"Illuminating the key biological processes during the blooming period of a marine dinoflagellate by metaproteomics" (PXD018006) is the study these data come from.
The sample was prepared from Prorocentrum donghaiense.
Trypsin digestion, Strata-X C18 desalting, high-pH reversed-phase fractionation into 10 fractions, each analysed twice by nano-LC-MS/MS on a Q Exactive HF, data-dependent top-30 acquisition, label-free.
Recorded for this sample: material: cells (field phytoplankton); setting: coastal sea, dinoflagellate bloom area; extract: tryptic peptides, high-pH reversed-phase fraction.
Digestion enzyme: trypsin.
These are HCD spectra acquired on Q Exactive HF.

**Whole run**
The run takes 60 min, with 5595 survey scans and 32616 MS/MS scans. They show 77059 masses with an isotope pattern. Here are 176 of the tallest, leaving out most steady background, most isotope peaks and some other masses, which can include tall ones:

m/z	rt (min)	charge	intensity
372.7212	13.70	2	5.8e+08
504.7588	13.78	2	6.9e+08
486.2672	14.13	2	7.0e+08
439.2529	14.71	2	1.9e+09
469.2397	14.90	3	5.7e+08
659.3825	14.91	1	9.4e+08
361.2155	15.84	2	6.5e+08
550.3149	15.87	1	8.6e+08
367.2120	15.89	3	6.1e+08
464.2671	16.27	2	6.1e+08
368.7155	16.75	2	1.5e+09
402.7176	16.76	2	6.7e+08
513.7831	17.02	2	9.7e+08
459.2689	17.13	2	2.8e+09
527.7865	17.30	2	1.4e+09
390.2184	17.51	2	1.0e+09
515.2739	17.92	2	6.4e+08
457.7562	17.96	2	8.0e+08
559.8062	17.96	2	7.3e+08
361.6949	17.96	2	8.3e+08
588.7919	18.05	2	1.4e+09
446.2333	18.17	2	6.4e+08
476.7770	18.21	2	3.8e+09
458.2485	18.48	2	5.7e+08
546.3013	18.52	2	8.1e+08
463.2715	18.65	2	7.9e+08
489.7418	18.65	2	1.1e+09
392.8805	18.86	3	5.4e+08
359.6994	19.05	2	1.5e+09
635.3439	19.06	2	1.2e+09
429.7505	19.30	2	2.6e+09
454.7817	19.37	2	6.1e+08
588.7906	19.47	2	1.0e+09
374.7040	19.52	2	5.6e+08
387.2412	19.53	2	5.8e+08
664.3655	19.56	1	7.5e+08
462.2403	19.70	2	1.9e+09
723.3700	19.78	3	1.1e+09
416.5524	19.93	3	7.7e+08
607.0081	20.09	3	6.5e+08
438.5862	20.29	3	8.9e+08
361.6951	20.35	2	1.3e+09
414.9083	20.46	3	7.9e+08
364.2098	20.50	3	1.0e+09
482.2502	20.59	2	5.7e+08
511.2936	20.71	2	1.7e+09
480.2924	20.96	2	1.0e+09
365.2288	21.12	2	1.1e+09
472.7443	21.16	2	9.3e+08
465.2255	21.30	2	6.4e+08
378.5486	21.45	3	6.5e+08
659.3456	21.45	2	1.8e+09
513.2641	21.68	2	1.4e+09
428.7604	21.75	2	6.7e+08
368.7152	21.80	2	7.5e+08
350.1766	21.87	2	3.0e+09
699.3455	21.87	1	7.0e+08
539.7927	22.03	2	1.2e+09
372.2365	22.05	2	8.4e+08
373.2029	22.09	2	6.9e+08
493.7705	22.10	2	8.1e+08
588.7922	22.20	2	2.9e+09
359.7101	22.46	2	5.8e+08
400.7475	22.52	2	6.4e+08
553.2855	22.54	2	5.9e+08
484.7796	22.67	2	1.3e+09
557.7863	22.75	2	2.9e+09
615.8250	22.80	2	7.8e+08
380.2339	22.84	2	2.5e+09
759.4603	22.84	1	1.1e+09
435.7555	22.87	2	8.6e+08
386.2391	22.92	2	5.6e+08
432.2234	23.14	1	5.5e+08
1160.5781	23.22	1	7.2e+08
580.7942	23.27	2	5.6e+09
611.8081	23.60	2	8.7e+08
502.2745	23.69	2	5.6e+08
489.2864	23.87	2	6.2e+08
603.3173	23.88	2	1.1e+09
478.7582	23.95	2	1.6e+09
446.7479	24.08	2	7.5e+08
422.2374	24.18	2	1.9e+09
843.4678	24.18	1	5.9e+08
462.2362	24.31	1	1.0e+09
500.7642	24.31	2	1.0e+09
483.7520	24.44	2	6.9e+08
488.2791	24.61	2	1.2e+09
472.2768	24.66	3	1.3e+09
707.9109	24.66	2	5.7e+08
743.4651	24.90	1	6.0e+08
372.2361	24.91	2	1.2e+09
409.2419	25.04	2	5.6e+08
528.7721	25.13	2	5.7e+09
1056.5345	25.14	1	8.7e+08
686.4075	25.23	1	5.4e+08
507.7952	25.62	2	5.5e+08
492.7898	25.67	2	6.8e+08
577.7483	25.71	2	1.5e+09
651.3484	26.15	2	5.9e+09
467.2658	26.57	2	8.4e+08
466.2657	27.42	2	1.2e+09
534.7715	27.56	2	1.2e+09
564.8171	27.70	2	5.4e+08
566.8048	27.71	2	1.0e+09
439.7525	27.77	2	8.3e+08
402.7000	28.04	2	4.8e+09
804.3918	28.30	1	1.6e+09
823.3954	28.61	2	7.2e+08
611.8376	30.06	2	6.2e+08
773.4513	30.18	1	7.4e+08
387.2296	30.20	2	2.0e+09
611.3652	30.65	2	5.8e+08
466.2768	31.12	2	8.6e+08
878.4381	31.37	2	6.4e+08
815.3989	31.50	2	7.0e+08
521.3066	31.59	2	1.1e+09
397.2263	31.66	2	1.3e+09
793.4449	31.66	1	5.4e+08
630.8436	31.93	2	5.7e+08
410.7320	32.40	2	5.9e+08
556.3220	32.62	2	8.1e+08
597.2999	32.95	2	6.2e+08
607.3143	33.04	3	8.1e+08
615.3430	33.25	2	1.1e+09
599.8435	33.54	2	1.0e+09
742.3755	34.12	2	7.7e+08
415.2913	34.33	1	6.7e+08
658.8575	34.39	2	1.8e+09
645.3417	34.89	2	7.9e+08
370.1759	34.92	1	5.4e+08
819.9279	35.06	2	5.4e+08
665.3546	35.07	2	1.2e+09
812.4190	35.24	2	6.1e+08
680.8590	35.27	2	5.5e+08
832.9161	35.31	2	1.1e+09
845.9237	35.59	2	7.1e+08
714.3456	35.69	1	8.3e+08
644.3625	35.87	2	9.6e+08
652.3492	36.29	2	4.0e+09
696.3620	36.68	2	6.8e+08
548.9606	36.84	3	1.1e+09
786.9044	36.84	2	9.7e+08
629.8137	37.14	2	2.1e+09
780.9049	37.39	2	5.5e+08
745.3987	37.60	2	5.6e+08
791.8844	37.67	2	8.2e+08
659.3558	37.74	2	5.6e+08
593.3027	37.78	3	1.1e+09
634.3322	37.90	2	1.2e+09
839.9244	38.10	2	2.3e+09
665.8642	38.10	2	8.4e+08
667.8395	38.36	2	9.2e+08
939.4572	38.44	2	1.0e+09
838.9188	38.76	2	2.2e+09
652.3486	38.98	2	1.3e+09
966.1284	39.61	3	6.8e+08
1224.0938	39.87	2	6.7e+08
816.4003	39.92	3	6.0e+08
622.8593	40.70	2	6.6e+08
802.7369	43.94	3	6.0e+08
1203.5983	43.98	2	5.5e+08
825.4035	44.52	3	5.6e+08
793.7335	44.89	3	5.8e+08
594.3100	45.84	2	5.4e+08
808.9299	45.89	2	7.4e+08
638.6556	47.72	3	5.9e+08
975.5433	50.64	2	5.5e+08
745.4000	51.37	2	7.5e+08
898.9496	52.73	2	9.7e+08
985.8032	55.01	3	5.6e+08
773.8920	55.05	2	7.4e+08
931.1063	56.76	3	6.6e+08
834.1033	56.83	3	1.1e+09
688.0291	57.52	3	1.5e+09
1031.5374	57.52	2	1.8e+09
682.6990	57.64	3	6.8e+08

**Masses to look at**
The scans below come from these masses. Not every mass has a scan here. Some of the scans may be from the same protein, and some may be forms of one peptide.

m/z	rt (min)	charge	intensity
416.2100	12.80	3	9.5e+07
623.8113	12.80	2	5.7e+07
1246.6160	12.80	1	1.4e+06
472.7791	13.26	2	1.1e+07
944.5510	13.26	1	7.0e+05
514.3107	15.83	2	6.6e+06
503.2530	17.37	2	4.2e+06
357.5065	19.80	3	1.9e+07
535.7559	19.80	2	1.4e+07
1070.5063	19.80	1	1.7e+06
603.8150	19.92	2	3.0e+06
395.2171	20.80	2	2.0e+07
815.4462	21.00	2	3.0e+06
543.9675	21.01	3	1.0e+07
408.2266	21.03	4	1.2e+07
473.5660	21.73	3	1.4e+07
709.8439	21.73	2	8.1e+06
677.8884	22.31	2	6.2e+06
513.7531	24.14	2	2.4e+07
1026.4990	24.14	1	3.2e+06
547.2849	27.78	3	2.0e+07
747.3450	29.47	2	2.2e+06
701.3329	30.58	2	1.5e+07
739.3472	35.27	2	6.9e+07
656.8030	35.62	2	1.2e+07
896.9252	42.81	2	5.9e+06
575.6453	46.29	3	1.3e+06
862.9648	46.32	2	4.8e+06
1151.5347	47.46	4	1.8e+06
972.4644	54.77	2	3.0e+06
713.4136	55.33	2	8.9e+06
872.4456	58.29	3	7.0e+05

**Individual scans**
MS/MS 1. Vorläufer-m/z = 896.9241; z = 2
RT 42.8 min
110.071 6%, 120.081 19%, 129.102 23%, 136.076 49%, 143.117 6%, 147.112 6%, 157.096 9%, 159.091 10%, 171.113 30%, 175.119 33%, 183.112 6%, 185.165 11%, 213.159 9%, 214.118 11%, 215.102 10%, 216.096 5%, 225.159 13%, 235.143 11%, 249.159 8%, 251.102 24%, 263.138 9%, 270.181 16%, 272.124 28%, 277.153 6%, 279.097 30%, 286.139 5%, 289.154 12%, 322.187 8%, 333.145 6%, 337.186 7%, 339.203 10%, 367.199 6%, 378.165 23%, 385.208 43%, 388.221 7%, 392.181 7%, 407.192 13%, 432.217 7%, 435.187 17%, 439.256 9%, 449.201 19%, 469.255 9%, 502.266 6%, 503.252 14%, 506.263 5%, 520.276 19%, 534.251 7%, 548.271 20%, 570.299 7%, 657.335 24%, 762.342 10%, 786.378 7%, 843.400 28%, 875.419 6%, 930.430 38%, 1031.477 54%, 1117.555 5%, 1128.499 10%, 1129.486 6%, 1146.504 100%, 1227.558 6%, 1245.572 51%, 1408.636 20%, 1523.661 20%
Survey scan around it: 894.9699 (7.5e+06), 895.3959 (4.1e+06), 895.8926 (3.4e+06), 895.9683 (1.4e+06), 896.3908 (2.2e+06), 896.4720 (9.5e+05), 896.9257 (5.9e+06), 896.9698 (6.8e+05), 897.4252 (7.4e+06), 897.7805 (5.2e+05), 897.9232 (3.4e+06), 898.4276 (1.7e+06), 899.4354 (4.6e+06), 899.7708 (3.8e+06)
Peptide call: LGVDYVDTSGESTFFR
Conf.: almost certain
Lower-ranked matches: none
Fragment ions:
| m/z | ion |
|---|---|
| 175.119 | y1 |
| 322.187 | y2 |
| 469.255 | y3 |
| 570.299 | y4 |
| 657.335 | y5 |
| 786.378 | y6 |
| 843.400 | y7 |
| 930.430 | y8 |
| 1031.477 | y9 |
| 1146.504 | y10 |
| 1245.572 | y11 |
| 1408.636 | y12 |
| 1523.661 | y13 |
| 762.342 | y13^2 |
| 171.113 | b2 |
| 270.181 | b3 |
| 385.208 | b4 |
| 548.271 | b5 |
| 1128.499 | y10-18 |
| 1129.486 | y10-17 |
| 1227.558 | y11-18 |
| 367.199 | b4-18 |
| 143.117 | a2 |
| 520.276 | a5 |
| 129.102 | internal GV-28 |
| 157.096 | internal GV |
| 215.102 | internal VD |
| 235.143 | internal YV-28 |
| 251.102 | internal DY-28 |
| 263.138 | internal YV |
| 272.124 | internal GVD |
| 279.097 | internal DY |
| 378.165 | internal VDY |
| 435.187 | internal GVDY |
| 120.081 | imm F |
| 136.076 | imm Y |

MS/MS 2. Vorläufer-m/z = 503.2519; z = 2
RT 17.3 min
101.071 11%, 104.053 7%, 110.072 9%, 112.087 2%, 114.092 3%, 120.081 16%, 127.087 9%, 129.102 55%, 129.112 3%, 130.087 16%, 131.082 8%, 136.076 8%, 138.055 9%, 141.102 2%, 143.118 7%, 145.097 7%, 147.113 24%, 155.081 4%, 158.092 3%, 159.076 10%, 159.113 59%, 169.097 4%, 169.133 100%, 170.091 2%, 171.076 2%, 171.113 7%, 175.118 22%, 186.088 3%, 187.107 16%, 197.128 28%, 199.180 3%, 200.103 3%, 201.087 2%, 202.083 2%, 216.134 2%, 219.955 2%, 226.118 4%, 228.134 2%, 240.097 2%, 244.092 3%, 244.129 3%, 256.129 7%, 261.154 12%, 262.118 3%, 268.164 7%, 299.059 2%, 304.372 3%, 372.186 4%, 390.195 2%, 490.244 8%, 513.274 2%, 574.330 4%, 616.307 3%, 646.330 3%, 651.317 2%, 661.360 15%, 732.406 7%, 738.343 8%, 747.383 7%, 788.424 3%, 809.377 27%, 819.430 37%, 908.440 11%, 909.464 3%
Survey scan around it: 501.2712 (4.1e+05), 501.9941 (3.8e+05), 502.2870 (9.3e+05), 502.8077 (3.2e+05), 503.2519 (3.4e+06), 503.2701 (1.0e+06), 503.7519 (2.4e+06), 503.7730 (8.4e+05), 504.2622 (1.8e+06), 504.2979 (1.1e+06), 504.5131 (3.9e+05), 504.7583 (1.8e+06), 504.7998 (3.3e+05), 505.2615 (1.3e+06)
Peptide call: PVASFNENK
Conf.: almost certain
Lower-ranked matches: none
Fragment ions:
| m/z | ion |
|---|---|
| 147.113 | y1 |
| 261.154 | y2 |
| 390.195 | y3 |
| 651.317 | y5 |
| 738.343 | y6 |
| 809.377 | y7 |
| 908.440 | y8 |
| 197.128 | b2 |
| 268.164 | b3 |
| 616.307 | b6 |
| 129.102 | y1-18 |
| 130.087 | y1-17 |
| 244.129 | y2-17 |
| 372.186 | y3-18 |
| 169.133 | a2 |
| 120.081 | imm F |

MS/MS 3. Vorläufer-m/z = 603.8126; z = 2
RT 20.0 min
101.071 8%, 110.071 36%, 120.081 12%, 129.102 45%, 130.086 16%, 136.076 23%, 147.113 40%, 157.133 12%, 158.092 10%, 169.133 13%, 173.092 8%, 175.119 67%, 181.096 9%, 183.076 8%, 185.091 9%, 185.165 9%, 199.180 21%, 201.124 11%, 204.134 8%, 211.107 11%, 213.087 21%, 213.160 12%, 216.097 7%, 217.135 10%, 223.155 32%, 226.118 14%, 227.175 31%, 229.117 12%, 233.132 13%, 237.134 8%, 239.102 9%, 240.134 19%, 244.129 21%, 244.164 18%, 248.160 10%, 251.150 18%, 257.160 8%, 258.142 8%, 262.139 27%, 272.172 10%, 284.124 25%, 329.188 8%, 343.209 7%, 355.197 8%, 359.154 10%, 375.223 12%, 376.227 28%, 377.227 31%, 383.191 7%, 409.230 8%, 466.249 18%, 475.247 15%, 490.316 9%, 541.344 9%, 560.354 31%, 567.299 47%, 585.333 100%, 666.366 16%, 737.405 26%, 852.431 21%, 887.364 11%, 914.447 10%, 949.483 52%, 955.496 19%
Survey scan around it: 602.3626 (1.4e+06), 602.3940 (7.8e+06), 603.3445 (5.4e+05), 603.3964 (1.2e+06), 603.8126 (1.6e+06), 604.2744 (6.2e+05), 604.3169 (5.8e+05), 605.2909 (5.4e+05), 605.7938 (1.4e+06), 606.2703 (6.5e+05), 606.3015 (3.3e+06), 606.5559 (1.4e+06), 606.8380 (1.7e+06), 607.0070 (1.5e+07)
Peptide call: GSLPDAVTGPHR
Conf.: almost certain
Lower-ranked matches: none
Fragment ions:
| m/z | ion |
|---|---|
| 175.119 | y1 |
| 409.230 | y3 |
| 466.249 | y4 |
| 567.299 | y5 |
| 666.366 | y6 |
| 737.405 | y7 |
| 852.431 | y8 |
| 949.483 | y9 |
| 475.247 | y9^2 |
| 258.142 | b3 |
| 355.197 | b4 |
| 158.092 | y1-17 |
| 240.134 | b3-18 |
| 284.124 | internal PDA |
| 383.191 | internal PDAV |
| 110.071 | imm H |

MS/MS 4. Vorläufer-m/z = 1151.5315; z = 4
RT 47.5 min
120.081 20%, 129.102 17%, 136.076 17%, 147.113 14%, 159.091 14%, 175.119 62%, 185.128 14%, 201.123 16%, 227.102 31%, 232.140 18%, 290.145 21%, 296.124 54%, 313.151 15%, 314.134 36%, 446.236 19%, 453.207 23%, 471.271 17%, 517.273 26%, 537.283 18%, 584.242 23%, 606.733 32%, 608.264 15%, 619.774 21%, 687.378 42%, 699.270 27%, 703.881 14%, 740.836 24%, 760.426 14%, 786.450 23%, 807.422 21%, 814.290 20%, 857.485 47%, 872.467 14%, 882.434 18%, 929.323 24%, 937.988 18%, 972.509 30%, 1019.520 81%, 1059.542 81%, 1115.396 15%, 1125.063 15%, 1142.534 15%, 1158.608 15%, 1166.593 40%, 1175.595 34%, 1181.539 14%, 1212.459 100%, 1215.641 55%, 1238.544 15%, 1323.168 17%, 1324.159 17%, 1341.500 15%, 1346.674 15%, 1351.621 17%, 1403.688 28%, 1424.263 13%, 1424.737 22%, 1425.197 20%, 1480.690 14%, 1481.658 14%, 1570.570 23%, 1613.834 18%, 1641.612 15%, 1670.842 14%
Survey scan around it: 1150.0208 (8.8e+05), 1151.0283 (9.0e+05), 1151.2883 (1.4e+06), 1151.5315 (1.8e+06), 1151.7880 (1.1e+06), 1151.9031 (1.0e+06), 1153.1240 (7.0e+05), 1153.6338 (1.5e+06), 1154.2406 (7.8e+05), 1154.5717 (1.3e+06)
Peptide call: LHNRPTMSQTLLLSHM(+15.99)YPNTPESLALANDEPWDDDMYDR
Conf.: about even
Lower-ranked matches: LHNRPTM(+15.99)SQTLLLSHMYPNTPESLALANDEPWDDDMYDR - about even
Positional isomers that this scan does not fully resolve.
Fragment ions under the best match:
| m/z | ion |
|---|---|
| 175.119 | y1 |
| 290.145 | y2 |
| 453.207 | y3 |
| 584.242 | y4 |
| 699.270 | y5 |
| 814.290 | y6 |
| 929.323 | y7 |
| 1115.396 | y8 |
| 1212.459 | y9 |
| 606.733 | y9^2 |
| 1341.500 | y10 |
| 1570.570 | y12 |
| 1641.612 | y13 |
| 1166.593 | b10 |
| 1425.197 | b25^2 |
| 1324.159 | b23-18^2 |
| 296.124 | internal PES-18 |
| 313.151 | internal PNT |
| 314.134 | internal PES |
| 136.076 | imm Y |
| 159.091 | imm W |

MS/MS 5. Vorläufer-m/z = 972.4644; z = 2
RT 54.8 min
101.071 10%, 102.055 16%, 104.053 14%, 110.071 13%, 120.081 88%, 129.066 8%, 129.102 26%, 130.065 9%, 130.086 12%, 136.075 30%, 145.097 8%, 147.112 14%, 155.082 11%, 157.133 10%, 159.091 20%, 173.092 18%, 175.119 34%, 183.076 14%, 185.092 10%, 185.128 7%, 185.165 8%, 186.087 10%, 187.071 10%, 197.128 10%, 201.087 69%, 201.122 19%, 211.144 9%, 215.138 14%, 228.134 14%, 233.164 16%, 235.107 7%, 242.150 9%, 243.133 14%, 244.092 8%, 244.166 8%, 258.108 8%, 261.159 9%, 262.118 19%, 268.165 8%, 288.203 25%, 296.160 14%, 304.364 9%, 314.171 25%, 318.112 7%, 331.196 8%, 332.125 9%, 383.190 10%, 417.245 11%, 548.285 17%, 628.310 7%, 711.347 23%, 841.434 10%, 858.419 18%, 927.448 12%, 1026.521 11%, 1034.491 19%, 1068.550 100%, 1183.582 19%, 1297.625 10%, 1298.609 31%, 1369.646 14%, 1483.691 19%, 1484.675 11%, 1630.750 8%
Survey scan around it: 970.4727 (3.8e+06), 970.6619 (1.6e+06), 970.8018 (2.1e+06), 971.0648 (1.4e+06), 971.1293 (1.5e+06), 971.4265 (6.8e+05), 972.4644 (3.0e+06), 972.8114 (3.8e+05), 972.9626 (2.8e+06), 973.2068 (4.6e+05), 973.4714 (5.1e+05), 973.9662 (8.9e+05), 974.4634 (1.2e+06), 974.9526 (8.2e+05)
Peptide call: EALFNADDPLFYMELR
Conf.: almost certain
Lower-ranked matches: none
Fragment ions:
| m/z | ion |
|---|---|
| 175.119 | y1 |
| 288.203 | y2 |
| 417.245 | y3 |
| 548.285 | y4 |
| 711.347 | y5 |
| 858.419 | y6 |
| 1068.550 | y8 |
| 1183.582 | y9 |
| 1298.609 | y10 |
| 1369.646 | y11 |
| 1483.691 | y12 |
| 1630.750 | y13 |
| 201.087 | b2 |
| 314.171 | b3 |
| 183.076 | b2-18 |
| 296.160 | b3-18 |
| 628.310 | b6-18 |
| 102.055 | a1 |
| 173.092 | a2 |
| 157.133 | internal AL-28 |
| 185.128 | internal AL |
| 186.087 | internal NA |
| 187.071 | internal AD |
| 211.144 | internal PL |
| 215.138 | internal EL-28 |
| 233.164 | internal LF-28 |
| 243.133 | internal EL |
| 261.159 | internal LF |
| 262.118 | internal FN |
| 104.053 | imm M |
| 120.081 | imm F |
| 136.075 | imm Y |

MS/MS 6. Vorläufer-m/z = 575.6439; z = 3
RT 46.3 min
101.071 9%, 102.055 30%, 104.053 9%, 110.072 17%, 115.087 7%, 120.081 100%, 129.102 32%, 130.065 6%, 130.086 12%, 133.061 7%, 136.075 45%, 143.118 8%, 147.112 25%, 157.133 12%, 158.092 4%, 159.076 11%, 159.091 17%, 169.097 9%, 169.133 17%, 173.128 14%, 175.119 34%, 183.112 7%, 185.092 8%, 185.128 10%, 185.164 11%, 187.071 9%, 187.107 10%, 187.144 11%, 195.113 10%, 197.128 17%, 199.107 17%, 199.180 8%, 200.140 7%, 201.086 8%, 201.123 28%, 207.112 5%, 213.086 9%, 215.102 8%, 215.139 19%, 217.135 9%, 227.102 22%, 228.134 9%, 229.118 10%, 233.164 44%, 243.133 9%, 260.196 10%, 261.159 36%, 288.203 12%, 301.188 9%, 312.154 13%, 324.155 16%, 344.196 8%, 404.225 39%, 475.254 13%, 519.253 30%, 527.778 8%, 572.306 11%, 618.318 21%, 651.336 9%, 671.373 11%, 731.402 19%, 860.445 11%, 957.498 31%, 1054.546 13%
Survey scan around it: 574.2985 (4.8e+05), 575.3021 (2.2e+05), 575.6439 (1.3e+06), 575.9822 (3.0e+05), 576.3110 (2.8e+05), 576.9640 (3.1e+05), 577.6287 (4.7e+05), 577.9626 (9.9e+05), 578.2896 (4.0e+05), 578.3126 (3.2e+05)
Peptide call: FLVDPVPPELVD(+14.02)SGAR
Conf.: about even
Lower-ranked matches: none
Fragment ions:
| m/z | ion |
|---|---|
| 175.119 | y1 |
| 519.253 | y5 |
| 618.318 | y6 |
| 731.402 | y7 |
| 860.445 | y8 |
| 957.498 | y9 |
| 1054.546 | y10 |
| 527.778 | y10^2 |
| 261.159 | b2 |
| 475.254 | b4 |
| 572.306 | b5 |
| 671.373 | b6 |
| 158.092 | y1-17 |
| 233.164 | a2 |
| 312.154 | internal VDP |
| 324.155 | internal PPE |
| 102.055 | imm E |
| 120.081 | imm F |

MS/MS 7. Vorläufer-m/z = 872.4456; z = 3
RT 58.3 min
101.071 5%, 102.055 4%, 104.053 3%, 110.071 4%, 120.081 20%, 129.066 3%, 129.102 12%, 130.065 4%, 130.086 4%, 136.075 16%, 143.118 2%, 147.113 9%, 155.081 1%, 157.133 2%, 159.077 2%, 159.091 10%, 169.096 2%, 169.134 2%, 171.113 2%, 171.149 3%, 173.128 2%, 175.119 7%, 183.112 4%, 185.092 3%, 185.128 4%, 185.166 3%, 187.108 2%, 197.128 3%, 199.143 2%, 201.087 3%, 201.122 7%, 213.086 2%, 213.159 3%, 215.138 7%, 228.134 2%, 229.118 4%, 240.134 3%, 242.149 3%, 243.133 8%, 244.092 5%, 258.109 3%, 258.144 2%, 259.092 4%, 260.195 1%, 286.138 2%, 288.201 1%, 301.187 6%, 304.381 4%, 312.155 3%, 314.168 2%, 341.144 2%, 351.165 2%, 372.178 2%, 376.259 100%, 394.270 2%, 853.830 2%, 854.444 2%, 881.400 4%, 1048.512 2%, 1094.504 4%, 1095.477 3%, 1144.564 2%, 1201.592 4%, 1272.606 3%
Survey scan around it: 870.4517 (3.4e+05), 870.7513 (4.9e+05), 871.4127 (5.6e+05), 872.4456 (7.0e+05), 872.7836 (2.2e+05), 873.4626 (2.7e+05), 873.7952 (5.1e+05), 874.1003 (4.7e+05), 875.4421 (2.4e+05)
Peptide call: unassigned

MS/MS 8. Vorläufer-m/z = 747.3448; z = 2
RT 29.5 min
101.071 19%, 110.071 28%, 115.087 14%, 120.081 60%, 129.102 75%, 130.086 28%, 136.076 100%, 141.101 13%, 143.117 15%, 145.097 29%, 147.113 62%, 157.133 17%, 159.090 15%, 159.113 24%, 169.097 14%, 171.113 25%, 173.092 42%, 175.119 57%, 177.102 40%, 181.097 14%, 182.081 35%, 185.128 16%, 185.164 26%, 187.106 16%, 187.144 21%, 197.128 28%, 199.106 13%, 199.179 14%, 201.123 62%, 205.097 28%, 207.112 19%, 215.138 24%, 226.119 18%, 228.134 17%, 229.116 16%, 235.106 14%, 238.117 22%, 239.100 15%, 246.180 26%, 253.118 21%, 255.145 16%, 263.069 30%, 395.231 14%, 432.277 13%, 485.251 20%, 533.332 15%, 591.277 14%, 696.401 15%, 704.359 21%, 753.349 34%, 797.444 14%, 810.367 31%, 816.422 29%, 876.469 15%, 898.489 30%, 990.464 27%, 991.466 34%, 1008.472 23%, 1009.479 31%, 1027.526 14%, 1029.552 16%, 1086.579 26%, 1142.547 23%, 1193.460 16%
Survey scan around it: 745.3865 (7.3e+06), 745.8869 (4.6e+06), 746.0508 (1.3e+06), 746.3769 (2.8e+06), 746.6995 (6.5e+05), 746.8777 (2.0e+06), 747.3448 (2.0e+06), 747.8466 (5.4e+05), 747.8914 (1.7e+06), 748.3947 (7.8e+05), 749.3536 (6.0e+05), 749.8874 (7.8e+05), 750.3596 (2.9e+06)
Peptide call: GFM(+15.99)DETTYTSVVK
Conf.: almost certain
Lower-ranked matches: none
Fragment ions:
| m/z | ion |
|---|---|
| 147.113 | y1 |
| 246.180 | y2 |
| 432.277 | y4 |
| 533.332 | y5 |
| 696.401 | y6 |
| 797.444 | y7 |
| 898.489 | y8 |
| 1027.526 | y9 |
| 1142.547 | y10 |
| 205.097 | b2 |
| 129.102 | y1-18 |
| 130.086 | y1-17 |
| 177.102 | a2 |
| 120.081 | imm F |
| 136.076 | imm Y |

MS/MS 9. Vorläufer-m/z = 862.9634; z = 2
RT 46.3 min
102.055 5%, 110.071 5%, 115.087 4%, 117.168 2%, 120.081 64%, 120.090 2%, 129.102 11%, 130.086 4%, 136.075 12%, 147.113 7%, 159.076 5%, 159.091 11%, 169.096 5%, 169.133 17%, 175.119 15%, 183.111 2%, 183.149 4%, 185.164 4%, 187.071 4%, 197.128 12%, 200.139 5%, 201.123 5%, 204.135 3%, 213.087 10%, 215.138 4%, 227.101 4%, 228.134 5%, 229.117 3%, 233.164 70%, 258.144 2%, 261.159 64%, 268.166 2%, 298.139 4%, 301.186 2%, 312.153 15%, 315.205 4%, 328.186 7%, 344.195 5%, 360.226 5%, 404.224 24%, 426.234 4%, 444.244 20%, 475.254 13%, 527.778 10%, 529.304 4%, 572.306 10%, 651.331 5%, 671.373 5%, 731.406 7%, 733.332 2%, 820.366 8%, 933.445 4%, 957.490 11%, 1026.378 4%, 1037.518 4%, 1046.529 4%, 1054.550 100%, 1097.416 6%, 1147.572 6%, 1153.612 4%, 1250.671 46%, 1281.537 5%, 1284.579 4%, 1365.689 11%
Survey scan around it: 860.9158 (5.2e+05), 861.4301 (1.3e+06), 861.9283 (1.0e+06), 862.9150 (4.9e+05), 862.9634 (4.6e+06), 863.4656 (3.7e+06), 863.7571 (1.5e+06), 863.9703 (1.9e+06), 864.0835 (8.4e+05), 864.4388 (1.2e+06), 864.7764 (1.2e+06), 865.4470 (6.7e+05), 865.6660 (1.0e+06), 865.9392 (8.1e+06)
Peptide call: not identified

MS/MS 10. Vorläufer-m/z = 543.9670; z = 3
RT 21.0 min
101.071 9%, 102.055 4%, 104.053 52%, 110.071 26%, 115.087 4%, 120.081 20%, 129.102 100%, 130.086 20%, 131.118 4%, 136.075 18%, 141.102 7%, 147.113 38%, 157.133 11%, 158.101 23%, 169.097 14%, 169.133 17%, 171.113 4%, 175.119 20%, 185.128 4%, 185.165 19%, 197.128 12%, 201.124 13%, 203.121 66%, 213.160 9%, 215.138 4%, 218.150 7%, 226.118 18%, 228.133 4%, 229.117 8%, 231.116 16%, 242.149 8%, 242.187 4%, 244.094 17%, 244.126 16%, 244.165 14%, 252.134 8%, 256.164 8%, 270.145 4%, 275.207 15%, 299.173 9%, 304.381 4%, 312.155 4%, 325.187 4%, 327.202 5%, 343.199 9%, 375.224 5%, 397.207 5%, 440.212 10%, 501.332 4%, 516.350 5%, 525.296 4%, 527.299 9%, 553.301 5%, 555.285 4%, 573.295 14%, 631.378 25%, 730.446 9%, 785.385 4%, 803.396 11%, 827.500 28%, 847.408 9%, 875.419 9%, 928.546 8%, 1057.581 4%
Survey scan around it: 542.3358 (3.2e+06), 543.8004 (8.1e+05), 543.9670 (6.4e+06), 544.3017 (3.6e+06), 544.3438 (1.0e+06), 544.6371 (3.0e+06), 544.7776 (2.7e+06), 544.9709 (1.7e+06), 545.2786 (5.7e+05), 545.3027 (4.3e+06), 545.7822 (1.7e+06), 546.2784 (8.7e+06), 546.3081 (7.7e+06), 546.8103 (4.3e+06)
Peptide call: MVDKVETPVDQIKK
Conf.: almost certain
Lower-ranked matches: none
Fragment ions:
| m/z | ion |
|---|---|
| 147.113 | y1 |
| 275.207 | y2 |
| 516.350 | y4 |
| 631.378 | y5 |
| 730.446 | y6 |
| 827.500 | y7 |
| 928.546 | y8 |
| 1057.581 | y9 |
| 231.116 | b2 |
| 803.396 | b7 |
| 129.102 | y1-18 |
| 130.086 | y1-17 |
| 785.385 | b7-18 |
| 203.121 | a2 |
| 312.155 | internal PVD |
| 343.199 | internal VDK |
| 440.212 | internal PVDQ |
| 553.301 | internal PVDQI |
| 101.071 | imm Q |
| 102.055 | imm E |
| 104.053 | imm M |

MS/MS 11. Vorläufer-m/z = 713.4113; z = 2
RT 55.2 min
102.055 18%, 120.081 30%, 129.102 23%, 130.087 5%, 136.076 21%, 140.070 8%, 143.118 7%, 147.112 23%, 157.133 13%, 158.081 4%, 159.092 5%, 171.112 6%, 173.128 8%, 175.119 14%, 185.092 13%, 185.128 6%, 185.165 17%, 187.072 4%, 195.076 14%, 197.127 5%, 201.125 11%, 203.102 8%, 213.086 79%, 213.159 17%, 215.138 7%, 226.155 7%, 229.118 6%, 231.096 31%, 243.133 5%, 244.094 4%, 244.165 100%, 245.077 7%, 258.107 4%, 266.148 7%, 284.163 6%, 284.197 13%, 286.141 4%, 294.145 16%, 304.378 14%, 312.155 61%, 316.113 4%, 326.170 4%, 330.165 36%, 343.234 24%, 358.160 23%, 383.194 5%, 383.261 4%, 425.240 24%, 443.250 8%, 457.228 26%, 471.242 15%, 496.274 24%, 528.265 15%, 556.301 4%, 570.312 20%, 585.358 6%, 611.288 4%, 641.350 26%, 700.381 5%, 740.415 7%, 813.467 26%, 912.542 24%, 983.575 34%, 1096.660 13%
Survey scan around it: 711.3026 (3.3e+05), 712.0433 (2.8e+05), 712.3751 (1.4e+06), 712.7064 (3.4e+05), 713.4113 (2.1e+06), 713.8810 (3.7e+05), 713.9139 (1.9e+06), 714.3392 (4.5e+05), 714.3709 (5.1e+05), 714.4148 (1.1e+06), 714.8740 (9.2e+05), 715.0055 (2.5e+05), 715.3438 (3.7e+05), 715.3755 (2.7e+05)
Peptide call: unidentified

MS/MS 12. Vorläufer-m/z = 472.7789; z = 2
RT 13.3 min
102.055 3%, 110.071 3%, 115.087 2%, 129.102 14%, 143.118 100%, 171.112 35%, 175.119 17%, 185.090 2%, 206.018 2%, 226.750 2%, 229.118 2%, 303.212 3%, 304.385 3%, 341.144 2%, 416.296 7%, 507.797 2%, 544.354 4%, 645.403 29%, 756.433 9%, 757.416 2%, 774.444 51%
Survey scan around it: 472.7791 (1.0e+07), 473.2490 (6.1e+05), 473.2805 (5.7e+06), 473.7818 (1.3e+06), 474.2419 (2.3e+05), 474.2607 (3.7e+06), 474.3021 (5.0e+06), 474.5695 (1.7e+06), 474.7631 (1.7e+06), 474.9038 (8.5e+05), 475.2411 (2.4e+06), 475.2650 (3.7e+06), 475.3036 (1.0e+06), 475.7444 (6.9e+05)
Peptide call: AVETQLKR
Conf.: almost certain
Lower-ranked matches: none
Fragment ions:
| m/z | ion |
|---|---|
| 175.119 | y1 |
| 303.212 | y2 |
| 416.296 | y3 |
| 544.354 | y4 |
| 645.403 | y5 |
| 774.444 | y6 |
| 171.112 | b2 |
| 756.433 | y6-18 |
| 757.416 | y6-17 |
| 143.118 | a2 |
| 229.118 | internal VE |
| 102.055 | imm E |

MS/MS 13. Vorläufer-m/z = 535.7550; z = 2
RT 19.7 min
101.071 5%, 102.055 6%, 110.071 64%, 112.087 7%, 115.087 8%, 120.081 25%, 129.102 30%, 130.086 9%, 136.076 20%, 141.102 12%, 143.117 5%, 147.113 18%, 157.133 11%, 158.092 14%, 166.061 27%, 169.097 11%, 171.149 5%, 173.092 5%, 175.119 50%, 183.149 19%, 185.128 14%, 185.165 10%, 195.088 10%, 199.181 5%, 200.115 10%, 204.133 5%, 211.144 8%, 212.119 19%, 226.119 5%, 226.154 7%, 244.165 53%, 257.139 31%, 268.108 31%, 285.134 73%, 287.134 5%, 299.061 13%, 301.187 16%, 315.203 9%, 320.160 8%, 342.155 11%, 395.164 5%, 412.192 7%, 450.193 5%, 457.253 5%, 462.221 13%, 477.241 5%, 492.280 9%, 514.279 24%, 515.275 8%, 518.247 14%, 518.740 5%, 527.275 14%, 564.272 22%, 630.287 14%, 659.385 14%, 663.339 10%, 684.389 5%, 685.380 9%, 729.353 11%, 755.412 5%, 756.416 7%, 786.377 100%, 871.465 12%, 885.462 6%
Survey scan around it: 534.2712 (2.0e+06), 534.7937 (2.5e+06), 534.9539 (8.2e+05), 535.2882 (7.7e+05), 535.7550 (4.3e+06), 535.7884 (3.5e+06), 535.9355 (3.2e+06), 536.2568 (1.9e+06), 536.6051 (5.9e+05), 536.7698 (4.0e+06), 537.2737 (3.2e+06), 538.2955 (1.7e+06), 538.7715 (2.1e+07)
Peptide call: FHGVYYER
Conf.: almost certain
Lower-ranked matches: none
Fragment ions:
| m/z | ion |
|---|---|
| 175.119 | y1 |
| 630.287 | y4 |
| 729.353 | y5 |
| 786.377 | y6 |
| 462.221 | y7^2 |
| 285.134 | b2 |
| 342.155 | b3 |
| 158.092 | y1-17 |
| 287.134 | y2-17 |
| 450.193 | y3-17 |
| 257.139 | a2 |
| 195.088 | internal HG |
| 320.160 | internal GVY |
| 102.055 | imm E |
| 110.071 | imm H |
| 112.087 | imm R-17 |
| 120.081 | imm F |
| 136.076 | imm Y |

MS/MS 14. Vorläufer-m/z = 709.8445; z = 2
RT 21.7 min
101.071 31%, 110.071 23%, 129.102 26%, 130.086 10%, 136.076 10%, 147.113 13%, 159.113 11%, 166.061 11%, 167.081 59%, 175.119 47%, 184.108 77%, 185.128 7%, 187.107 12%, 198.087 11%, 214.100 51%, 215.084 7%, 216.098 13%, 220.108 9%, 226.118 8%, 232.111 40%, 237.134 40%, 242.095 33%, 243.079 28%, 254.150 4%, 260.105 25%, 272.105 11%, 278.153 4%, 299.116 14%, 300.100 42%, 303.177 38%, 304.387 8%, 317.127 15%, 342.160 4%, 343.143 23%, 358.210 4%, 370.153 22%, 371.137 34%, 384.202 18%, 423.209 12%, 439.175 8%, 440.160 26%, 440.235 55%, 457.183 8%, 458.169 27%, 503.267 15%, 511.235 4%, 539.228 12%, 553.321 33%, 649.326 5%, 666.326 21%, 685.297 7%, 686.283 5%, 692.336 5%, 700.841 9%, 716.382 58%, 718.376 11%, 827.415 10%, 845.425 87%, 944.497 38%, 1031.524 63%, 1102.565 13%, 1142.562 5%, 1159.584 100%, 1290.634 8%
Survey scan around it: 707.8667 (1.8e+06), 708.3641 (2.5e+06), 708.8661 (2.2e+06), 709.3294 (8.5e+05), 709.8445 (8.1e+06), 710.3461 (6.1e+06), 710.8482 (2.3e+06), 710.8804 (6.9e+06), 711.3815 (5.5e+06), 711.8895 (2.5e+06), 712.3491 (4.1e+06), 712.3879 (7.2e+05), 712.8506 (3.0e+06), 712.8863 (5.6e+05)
Peptide call: QMGASVEYLHQR
Conf.: almost certain
Lower-ranked matches: none
Fragment ions:
| m/z | ion |
|---|---|
| 175.119 | y1 |
| 303.177 | y2 |
| 440.235 | y3 |
| 553.321 | y4 |
| 716.382 | y5 |
| 845.425 | y6 |
| 944.497 | y7 |
| 1031.524 | y8 |
| 1102.565 | y9 |
| 1159.584 | y10 |
| 1290.634 | y11 |
| 260.105 | b2 |
| 317.127 | b3 |
| 827.415 | y6-18 |
| 1142.562 | y10-17 |
| 242.095 | b2-18 |
| 243.079 | b2-17 |
| 299.116 | b3-18 |
| 300.100 | b3-17 |
| 370.153 | b4-18 |
| 371.137 | b4-17 |
| 457.183 | b5-18 |
| 458.169 | b5-17 |
| 685.297 | b7-18 |
| 686.283 | b7-17 |
| 101.071 | a1 |
| 232.111 | a2 |
| 700.841 | parent-18^2 |
| 159.113 | internal SV-28 |
| 187.107 | internal SV |
| 198.087 | internal GAS-18 |
| 216.098 | internal GAS |
| 110.071 | imm H |
| 136.076 | imm Y |

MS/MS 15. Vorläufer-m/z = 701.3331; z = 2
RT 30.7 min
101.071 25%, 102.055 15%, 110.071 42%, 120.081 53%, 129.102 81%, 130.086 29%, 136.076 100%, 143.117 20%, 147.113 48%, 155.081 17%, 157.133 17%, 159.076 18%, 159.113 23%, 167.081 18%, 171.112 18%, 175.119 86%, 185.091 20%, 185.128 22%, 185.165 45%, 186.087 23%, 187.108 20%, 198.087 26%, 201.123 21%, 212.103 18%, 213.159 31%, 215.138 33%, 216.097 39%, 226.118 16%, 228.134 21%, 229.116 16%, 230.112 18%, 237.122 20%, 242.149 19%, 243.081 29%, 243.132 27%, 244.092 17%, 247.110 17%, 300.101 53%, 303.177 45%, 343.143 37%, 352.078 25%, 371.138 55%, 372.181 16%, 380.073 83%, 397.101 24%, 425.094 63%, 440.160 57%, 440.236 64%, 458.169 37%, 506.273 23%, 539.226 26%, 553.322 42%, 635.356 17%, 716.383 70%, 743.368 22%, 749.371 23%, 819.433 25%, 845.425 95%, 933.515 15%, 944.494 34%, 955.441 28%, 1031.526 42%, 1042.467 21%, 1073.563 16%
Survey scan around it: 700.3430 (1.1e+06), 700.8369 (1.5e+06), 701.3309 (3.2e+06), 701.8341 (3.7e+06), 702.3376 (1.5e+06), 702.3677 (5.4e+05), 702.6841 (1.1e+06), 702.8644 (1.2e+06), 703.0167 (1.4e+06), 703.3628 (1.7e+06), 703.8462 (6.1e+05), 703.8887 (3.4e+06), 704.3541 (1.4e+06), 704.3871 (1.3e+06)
Against scan 14, the neutral mass is about 17.02 Da lighter. The peaks in common include that scan's y1, y2, y3, y4, y5, y6, y7 and y8. Shifted by that mass: scan 14's b2 to 243.081, b3 to 300.101.
Peptide call: (-17.03)-QMGASVEYLHQR
Conf.: almost certain
Lower-ranked matches: none
Fragment ions:
| m/z | ion |
|---|---|
| 175.119 | y1 |
| 303.177 | y2 |
| 440.236 | y3 |
| 553.322 | y4 |
| 716.383 | y5 |
| 845.425 | y6 |
| 944.494 | y7 |
| 1031.526 | y8 |
| 243.081 | b2 |
| 300.101 | b3 |
| 371.138 | b4 |
| 458.169 | b5 |
| 440.160 | b5-18 |
| 539.226 | b6-18 |
| 343.143 | a4 |
| 159.076 | internal AS |
| 159.113 | internal SV-28 |
| 187.108 | internal SV |
| 198.087 | internal GAS-18 |
| 201.123 | internal VE-28 |
| 216.097 | internal GAS |
| 229.116 | internal VE |
| 101.071 | imm Q |
| 102.055 | imm E |
| 110.071 | imm H |
| 136.076 | imm Y |

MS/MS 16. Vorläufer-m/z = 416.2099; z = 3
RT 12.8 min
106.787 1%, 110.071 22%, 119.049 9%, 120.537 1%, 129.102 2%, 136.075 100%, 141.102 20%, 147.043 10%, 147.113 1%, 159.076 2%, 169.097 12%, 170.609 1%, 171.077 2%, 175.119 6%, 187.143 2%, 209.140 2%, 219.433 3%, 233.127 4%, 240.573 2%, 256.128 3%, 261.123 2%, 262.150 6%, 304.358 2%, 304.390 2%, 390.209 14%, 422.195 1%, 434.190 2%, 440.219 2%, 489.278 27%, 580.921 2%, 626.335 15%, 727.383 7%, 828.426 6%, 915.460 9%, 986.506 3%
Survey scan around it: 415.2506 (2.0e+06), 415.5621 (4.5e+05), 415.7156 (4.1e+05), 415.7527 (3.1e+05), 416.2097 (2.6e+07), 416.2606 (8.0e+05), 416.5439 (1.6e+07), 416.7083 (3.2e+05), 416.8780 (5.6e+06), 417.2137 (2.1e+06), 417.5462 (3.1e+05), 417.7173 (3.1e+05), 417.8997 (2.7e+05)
Peptide call: YPASTTHVQSR
Conf.: almost certain
Lower-ranked matches: none
Fragment ions:
| m/z | ion |
|---|---|
| 175.119 | y1 |
| 262.150 | y2 |
| 390.209 | y3 |
| 489.278 | y4 |
| 626.335 | y5 |
| 727.383 | y6 |
| 828.426 | y7 |
| 915.460 | y8 |
| 986.506 | y9 |
| 261.123 | b2 |
| 233.127 | a2 |
| 141.102 | internal PA-28 |
| 159.076 | internal AS |
| 169.097 | internal PA |
| 256.128 | internal PAS |
| 110.071 | imm H |
| 136.075 | imm Y |

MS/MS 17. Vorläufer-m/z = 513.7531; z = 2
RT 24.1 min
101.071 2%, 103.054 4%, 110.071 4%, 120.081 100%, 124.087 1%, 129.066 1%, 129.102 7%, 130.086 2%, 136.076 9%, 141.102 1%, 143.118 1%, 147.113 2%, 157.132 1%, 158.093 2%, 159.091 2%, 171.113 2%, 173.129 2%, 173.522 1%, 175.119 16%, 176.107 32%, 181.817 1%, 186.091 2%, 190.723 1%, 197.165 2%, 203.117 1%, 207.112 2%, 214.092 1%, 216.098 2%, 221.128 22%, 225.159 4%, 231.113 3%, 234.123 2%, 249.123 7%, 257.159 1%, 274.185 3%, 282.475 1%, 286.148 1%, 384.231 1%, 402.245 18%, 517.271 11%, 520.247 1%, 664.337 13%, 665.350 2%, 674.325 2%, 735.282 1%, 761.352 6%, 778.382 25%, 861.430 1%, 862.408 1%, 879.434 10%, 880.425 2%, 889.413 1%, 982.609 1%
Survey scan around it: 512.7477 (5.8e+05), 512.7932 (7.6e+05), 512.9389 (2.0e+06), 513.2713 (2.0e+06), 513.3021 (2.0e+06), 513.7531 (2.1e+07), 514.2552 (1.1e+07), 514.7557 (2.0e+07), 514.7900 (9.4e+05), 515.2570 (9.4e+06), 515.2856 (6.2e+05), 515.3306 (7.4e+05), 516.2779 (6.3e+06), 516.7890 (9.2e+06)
Peptide call: FTNFDQVR
Conf.: almost certain
Lower-ranked matches: none
Fragment ions:
| m/z | ion |
|---|---|
| 175.119 | y1 |
| 274.185 | y2 |
| 402.245 | y3 |
| 517.271 | y4 |
| 664.337 | y5 |
| 778.382 | y6 |
| 879.434 | y7 |
| 249.123 | b2 |
| 158.093 | y1-17 |
| 257.159 | y2-17 |
| 384.231 | y3-18 |
| 761.352 | y6-17 |
| 861.430 | y7-18 |
| 862.408 | y7-17 |
| 231.113 | b2-18 |
| 221.128 | a2 |
| 216.098 | internal TN |
| 101.071 | imm Q |
| 120.081 | imm F |

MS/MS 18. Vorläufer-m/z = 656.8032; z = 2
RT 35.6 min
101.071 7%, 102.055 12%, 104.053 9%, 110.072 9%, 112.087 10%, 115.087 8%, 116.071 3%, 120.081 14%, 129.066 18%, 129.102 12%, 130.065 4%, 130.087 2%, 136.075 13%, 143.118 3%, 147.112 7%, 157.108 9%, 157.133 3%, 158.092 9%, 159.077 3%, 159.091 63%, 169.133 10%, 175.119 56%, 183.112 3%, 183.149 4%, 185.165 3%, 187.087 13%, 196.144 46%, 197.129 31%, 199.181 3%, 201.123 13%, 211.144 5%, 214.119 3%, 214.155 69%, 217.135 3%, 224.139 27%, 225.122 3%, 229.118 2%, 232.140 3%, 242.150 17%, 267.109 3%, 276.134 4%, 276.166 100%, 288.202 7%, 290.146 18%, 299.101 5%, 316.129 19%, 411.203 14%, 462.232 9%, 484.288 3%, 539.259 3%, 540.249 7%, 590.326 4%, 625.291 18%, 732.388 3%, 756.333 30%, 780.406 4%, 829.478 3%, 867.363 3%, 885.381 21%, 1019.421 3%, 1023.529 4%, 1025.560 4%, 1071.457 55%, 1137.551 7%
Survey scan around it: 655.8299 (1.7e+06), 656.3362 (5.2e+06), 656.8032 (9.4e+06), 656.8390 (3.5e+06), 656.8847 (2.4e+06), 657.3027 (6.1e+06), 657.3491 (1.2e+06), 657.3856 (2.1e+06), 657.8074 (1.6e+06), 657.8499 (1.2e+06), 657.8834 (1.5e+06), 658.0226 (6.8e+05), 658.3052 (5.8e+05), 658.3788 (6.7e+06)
Peptide call: QIWEMYADTR
Conf.: almost certain
Lower-ranked matches: none
Fragment ions:
| m/z | ion |
|---|---|
| 175.119 | y1 |
| 276.166 | y2 |
| 462.232 | y4 |
| 625.291 | y5 |
| 756.333 | y6 |
| 885.381 | y7 |
| 1071.457 | y8 |
| 242.150 | b2 |
| 157.108 | y1-18 |
| 158.092 | y1-17 |
| 867.363 | y7-18 |
| 224.139 | b2-18 |
| 225.122 | b2-17 |
| 411.203 | b3-17 |
| 539.259 | b4-18 |
| 540.249 | b4-17 |
| 1019.421 | b8-18 |
| 101.071 | a1 |
| 214.155 | a2 |
| 316.129 | internal WE |
| 102.055 | imm E |
| 104.053 | imm M |
| 112.087 | imm R-17 |
| 136.075 | imm Y |
| 159.091 | imm W |

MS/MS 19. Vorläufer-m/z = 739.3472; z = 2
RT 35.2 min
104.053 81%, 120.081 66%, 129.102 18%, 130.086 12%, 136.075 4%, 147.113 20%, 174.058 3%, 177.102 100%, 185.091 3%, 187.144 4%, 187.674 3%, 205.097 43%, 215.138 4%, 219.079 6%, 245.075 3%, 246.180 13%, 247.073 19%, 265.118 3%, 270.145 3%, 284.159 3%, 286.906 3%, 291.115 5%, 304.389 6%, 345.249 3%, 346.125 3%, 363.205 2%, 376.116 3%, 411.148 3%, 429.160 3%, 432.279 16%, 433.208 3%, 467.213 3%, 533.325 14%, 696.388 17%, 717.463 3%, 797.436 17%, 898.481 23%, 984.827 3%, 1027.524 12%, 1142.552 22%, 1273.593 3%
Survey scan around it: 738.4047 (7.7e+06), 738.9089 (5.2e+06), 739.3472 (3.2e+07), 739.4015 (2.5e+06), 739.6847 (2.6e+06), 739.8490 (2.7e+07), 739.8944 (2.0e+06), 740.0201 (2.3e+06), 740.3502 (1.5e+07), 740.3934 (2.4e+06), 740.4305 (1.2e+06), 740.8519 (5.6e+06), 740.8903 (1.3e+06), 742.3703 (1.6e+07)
Relative to scan 8, this peptide measures about 16.00 Da lighter. Recurring here: that scan's y2, y4, y5, y6, y7, y8, y9 and y10.
Peptide call: GFMDETTYTSVVK
Conf.: almost certain
Lower-ranked matches: none
Fragment ions:
| m/z | ion |
|---|---|
| 147.113 | y1 |
| 246.180 | y2 |
| 345.249 | y3 |
| 432.279 | y4 |
| 533.325 | y5 |
| 696.388 | y6 |
| 797.436 | y7 |
| 898.481 | y8 |
| 1027.524 | y9 |
| 1142.552 | y10 |
| 1273.593 | y11 |
| 205.097 | b2 |
| 129.102 | y1-18 |
| 130.086 | y1-17 |
| 177.102 | a2 |
| 219.079 | internal MD-28 |
| 245.075 | internal DE |
| 247.073 | internal MD |
| 265.118 | internal TY |
| 346.125 | internal DET |
| 376.116 | internal MDE |
| 467.213 | internal TTYT |
| 104.053 | imm M |
| 120.081 | imm F |
| 136.075 | imm Y |

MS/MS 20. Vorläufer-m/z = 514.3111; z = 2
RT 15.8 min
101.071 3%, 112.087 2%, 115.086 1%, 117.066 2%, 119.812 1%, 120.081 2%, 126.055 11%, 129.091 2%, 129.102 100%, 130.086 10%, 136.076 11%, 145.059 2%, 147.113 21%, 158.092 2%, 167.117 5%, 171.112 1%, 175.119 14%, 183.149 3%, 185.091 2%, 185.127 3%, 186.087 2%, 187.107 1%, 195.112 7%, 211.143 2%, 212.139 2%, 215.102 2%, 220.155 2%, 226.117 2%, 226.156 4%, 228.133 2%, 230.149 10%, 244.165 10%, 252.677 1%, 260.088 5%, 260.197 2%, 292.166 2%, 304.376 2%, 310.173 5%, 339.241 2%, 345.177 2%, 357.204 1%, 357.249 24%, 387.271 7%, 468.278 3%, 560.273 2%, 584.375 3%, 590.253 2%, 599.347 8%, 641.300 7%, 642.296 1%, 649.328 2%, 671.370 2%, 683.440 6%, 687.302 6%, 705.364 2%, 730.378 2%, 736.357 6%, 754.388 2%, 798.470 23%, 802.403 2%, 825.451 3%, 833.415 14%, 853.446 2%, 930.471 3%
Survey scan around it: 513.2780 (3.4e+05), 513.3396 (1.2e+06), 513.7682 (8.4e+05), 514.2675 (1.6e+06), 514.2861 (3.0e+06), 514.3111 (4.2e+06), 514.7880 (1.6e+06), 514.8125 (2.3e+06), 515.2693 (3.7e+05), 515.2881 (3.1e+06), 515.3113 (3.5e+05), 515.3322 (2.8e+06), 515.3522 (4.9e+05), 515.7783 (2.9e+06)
Peptide call: TKDVVQPLK
Conf.: almost certain
Lower-ranked matches: none
Fragment ions:
| m/z | ion |
|---|---|
| 147.113 | y1 |
| 260.197 | y2 |
| 357.249 | y3 |
| 584.375 | y5 |
| 683.440 | y6 |
| 798.470 | y7 |
| 230.149 | b2 |
| 345.177 | b3 |
| 671.370 | b6 |
| 129.102 | y1-18 |
| 130.086 | y1-17 |
| 339.241 | y3-18 |
| 468.278 | y4-17 |
| 212.139 | b2-18 |
| 101.071 | imm Q |
Looks chimeric with: GGASRPDLVR, charge 2, m/z 514.29; its peaks: y1 175.119, b3 186.087, y3 387.271, y5 599.347, b7 641.300, b8 754.388, b9 853.446

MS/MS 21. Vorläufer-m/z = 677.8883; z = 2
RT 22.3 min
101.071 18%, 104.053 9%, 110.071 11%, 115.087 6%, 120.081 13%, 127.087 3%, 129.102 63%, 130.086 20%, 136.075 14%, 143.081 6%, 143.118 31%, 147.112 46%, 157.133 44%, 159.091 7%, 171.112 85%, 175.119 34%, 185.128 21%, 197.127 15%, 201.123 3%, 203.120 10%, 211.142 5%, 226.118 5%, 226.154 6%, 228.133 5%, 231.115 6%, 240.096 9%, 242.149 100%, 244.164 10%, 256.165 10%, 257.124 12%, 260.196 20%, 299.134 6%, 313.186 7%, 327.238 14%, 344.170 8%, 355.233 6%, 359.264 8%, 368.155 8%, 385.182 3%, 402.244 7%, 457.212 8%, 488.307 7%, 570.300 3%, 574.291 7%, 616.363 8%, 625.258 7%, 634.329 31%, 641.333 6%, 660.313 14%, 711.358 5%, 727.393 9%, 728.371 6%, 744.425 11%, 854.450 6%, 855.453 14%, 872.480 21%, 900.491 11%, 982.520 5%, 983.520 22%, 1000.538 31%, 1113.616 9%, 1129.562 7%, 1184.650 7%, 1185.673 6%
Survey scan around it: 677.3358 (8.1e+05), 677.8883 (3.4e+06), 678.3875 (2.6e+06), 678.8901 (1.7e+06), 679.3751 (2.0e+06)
Peptide call: VAAIQQQQEVLK
Conf.: almost certain
Lower-ranked matches: none
Fragment ions:
| m/z | ion |
|---|---|
| 147.112 | y1 |
| 260.196 | y2 |
| 359.264 | y3 |
| 488.307 | y4 |
| 616.363 | y5 |
| 744.425 | y6 |
| 872.480 | y7 |
| 1000.538 | y8 |
| 1113.616 | y9 |
| 1184.650 | y10 |
| 171.112 | b2 |
| 242.149 | b3 |
| 355.233 | b4 |
| 129.102 | y1-18 |
| 130.086 | y1-17 |
| 727.393 | y6-17 |
| 855.453 | y7-17 |
| 982.520 | y8-18 |
| 983.520 | y8-17 |
| 143.118 | a2 |
| 327.238 | a4 |
| 115.087 | internal AA-28 |
| 143.081 | internal AA |
| 157.133 | internal AI-28 |
| 185.128 | internal AI |
| 256.165 | internal AAI |
| 257.124 | internal QQ |
| 313.186 | internal AIQ |
| 385.182 | internal QQQ |
| 101.071 | imm Q |

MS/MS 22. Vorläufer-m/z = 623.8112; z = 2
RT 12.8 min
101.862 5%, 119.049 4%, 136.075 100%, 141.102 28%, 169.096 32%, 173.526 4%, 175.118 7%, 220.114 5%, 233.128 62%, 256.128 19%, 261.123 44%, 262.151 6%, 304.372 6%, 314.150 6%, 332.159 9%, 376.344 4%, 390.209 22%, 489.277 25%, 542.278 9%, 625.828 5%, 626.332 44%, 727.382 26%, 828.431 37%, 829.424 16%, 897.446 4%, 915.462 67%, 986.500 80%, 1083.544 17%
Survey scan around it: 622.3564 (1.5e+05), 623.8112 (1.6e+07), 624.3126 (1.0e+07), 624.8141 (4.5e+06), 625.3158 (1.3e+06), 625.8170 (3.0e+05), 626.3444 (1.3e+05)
The same neutral mass as scan 16, at another charge and at about the same time. Recurring here: scan 16's y2, y3, y4, y5, y6, y7, y8 and y9.
Peptide call: YPASTTHVQSR
Conf.: almost certain
Lower-ranked matches: none
Fragment ions:
| m/z | ion |
|---|---|
| 175.118 | y1 |
| 262.151 | y2 |
| 390.209 | y3 |
| 489.277 | y4 |
| 626.332 | y5 |
| 727.382 | y6 |
| 828.431 | y7 |
| 915.462 | y8 |
| 986.500 | y9 |
| 1083.544 | y10 |
| 542.278 | y10^2 |
| 261.123 | b2 |
| 332.159 | b3 |
| 897.446 | y8-18 |
| 314.150 | b3-18 |
| 233.128 | a2 |
| 141.102 | internal PA-28 |
| 169.096 | internal PA |
| 256.128 | internal PAS |
| 136.075 | imm Y |

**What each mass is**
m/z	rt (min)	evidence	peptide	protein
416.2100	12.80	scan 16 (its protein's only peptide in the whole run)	YPASTTHVQSR	EB domain-containing protein (A0ABN9ULX1) (rests on one peptide)
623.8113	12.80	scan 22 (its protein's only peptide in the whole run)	YPASTTHVQSR	EB domain-containing protein (A0ABN9ULX1) (rests on one peptide)
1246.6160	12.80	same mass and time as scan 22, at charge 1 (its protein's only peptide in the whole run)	YPASTTHVQSR	EB domain-containing protein (A0ABN9ULX1) (rests on one peptide)
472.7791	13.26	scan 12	AVETQLKR	J domain-containing protein (A0ABN9RZN1)
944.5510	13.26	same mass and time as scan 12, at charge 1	AVETQLKR	J domain-containing protein (A0ABN9RZN1)
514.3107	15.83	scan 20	TKDVVQPLK	J domain-containing protein (A0ABN9RZN1)
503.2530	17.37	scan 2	PVASFNENK	J domain-containing protein (A0ABN9RZN1)
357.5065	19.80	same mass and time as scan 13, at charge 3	FHGVYYER	Protein kinase domain-containing protein (A0ABN9V3S5)
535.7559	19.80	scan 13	FHGVYYER	Protein kinase domain-containing protein (A0ABN9V3S5)
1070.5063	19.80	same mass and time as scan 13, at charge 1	FHGVYYER	Protein kinase domain-containing protein (A0ABN9V3S5)
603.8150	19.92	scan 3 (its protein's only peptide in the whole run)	GSLPDAVTGPHR	Anaphase-promoting complex subunit 1 (A0ABN9UK61) (rests on one peptide)
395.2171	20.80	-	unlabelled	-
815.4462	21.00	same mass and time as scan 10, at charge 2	MVDKVETPVDQIKK	Protein kinase domain-containing protein (A0ABN9V3S5)
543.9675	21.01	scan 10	MVDKVETPVDQIKK	Protein kinase domain-containing protein (A0ABN9V3S5)
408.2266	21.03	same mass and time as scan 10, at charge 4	MVDKVETPVDQIKK	Protein kinase domain-containing protein (A0ABN9V3S5)
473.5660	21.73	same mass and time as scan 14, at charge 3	QMGASVEYLHQR	Protein kinase domain-containing protein (A0ABN9V3S5)
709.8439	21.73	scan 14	QMGASVEYLHQR	Protein kinase domain-containing protein (A0ABN9V3S5)
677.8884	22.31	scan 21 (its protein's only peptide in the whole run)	VAAIQQQQEVLK	Uncharacterized protein (A0ABN9S605) (rests on one peptide)
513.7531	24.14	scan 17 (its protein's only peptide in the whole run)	FTNFDQVR	Dynamin-type G domain-containing protein (A0ABN9PYD6) (rests on one peptide)
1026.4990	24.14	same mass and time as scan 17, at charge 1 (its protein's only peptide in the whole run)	FTNFDQVR	Dynamin-type G domain-containing protein (A0ABN9PYD6) (rests on one peptide)
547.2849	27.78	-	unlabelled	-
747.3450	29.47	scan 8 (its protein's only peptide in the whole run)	GFM(+15.99)DETTYTSVVK	sulfate adenylyltransferase (A0ABN9TD39) (rests on one peptide)
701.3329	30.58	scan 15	(-17.03)-QMGASVEYLHQR	Protein kinase domain-containing protein (A0ABN9V3S5)
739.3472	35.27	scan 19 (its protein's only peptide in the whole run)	GFMDETTYTSVVK	sulfate adenylyltransferase (A0ABN9TD39) (rests on one peptide)
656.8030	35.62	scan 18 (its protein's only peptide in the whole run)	QIWEMYADTR	Uncharacterized protein (A0ABN9YE40) (rests on one peptide)
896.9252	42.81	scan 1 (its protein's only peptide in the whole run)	LGVDYVDTSGESTFFR	Saccharopine dehydrogenase NADP binding domain-containing protein (A0ABN9WKB5) (rests on one peptide)
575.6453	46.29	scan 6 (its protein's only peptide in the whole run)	FLVDPVPPELVD(+14.02)SGAR (uncertain)	PAS domain-containing protein (A0ABN9WN64), if the peptide is right (rests on one peptide)
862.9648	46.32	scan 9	unlabelled	-
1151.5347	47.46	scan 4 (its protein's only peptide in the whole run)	LHNRPTMSQTLLLSHM(+15.99)YPNTPESLALANDEPWDDDMYDR (site uncertain)	Uncharacterized protein (A0ABN9WI94) (rests on one peptide)
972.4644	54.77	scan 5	EALFNADDPLFYMELR	Uncharacterized protein (A0ABN9T7T3)
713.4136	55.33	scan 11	unlabelled	-
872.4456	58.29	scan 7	unlabelled	-

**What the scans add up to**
- Scans 2, 12 and 20: 3 peptides of J domain-containing protein (PCOR1329_LOCUS24610, A0ABN9RZN1, Prorocentrum cordatum). These scans cover residues 128-136, 345-352 and 474-482 of its 516 residues.
- Scans 10, 13, 14 and 15: 3 peptides of Protein kinase domain-containing protein (PCOR1329_LOCUS54399, A0ABN9V3S5, Prorocentrum cordatum). These scans cover residues 106-119, 135-142 and 182-193 of its 821 residues.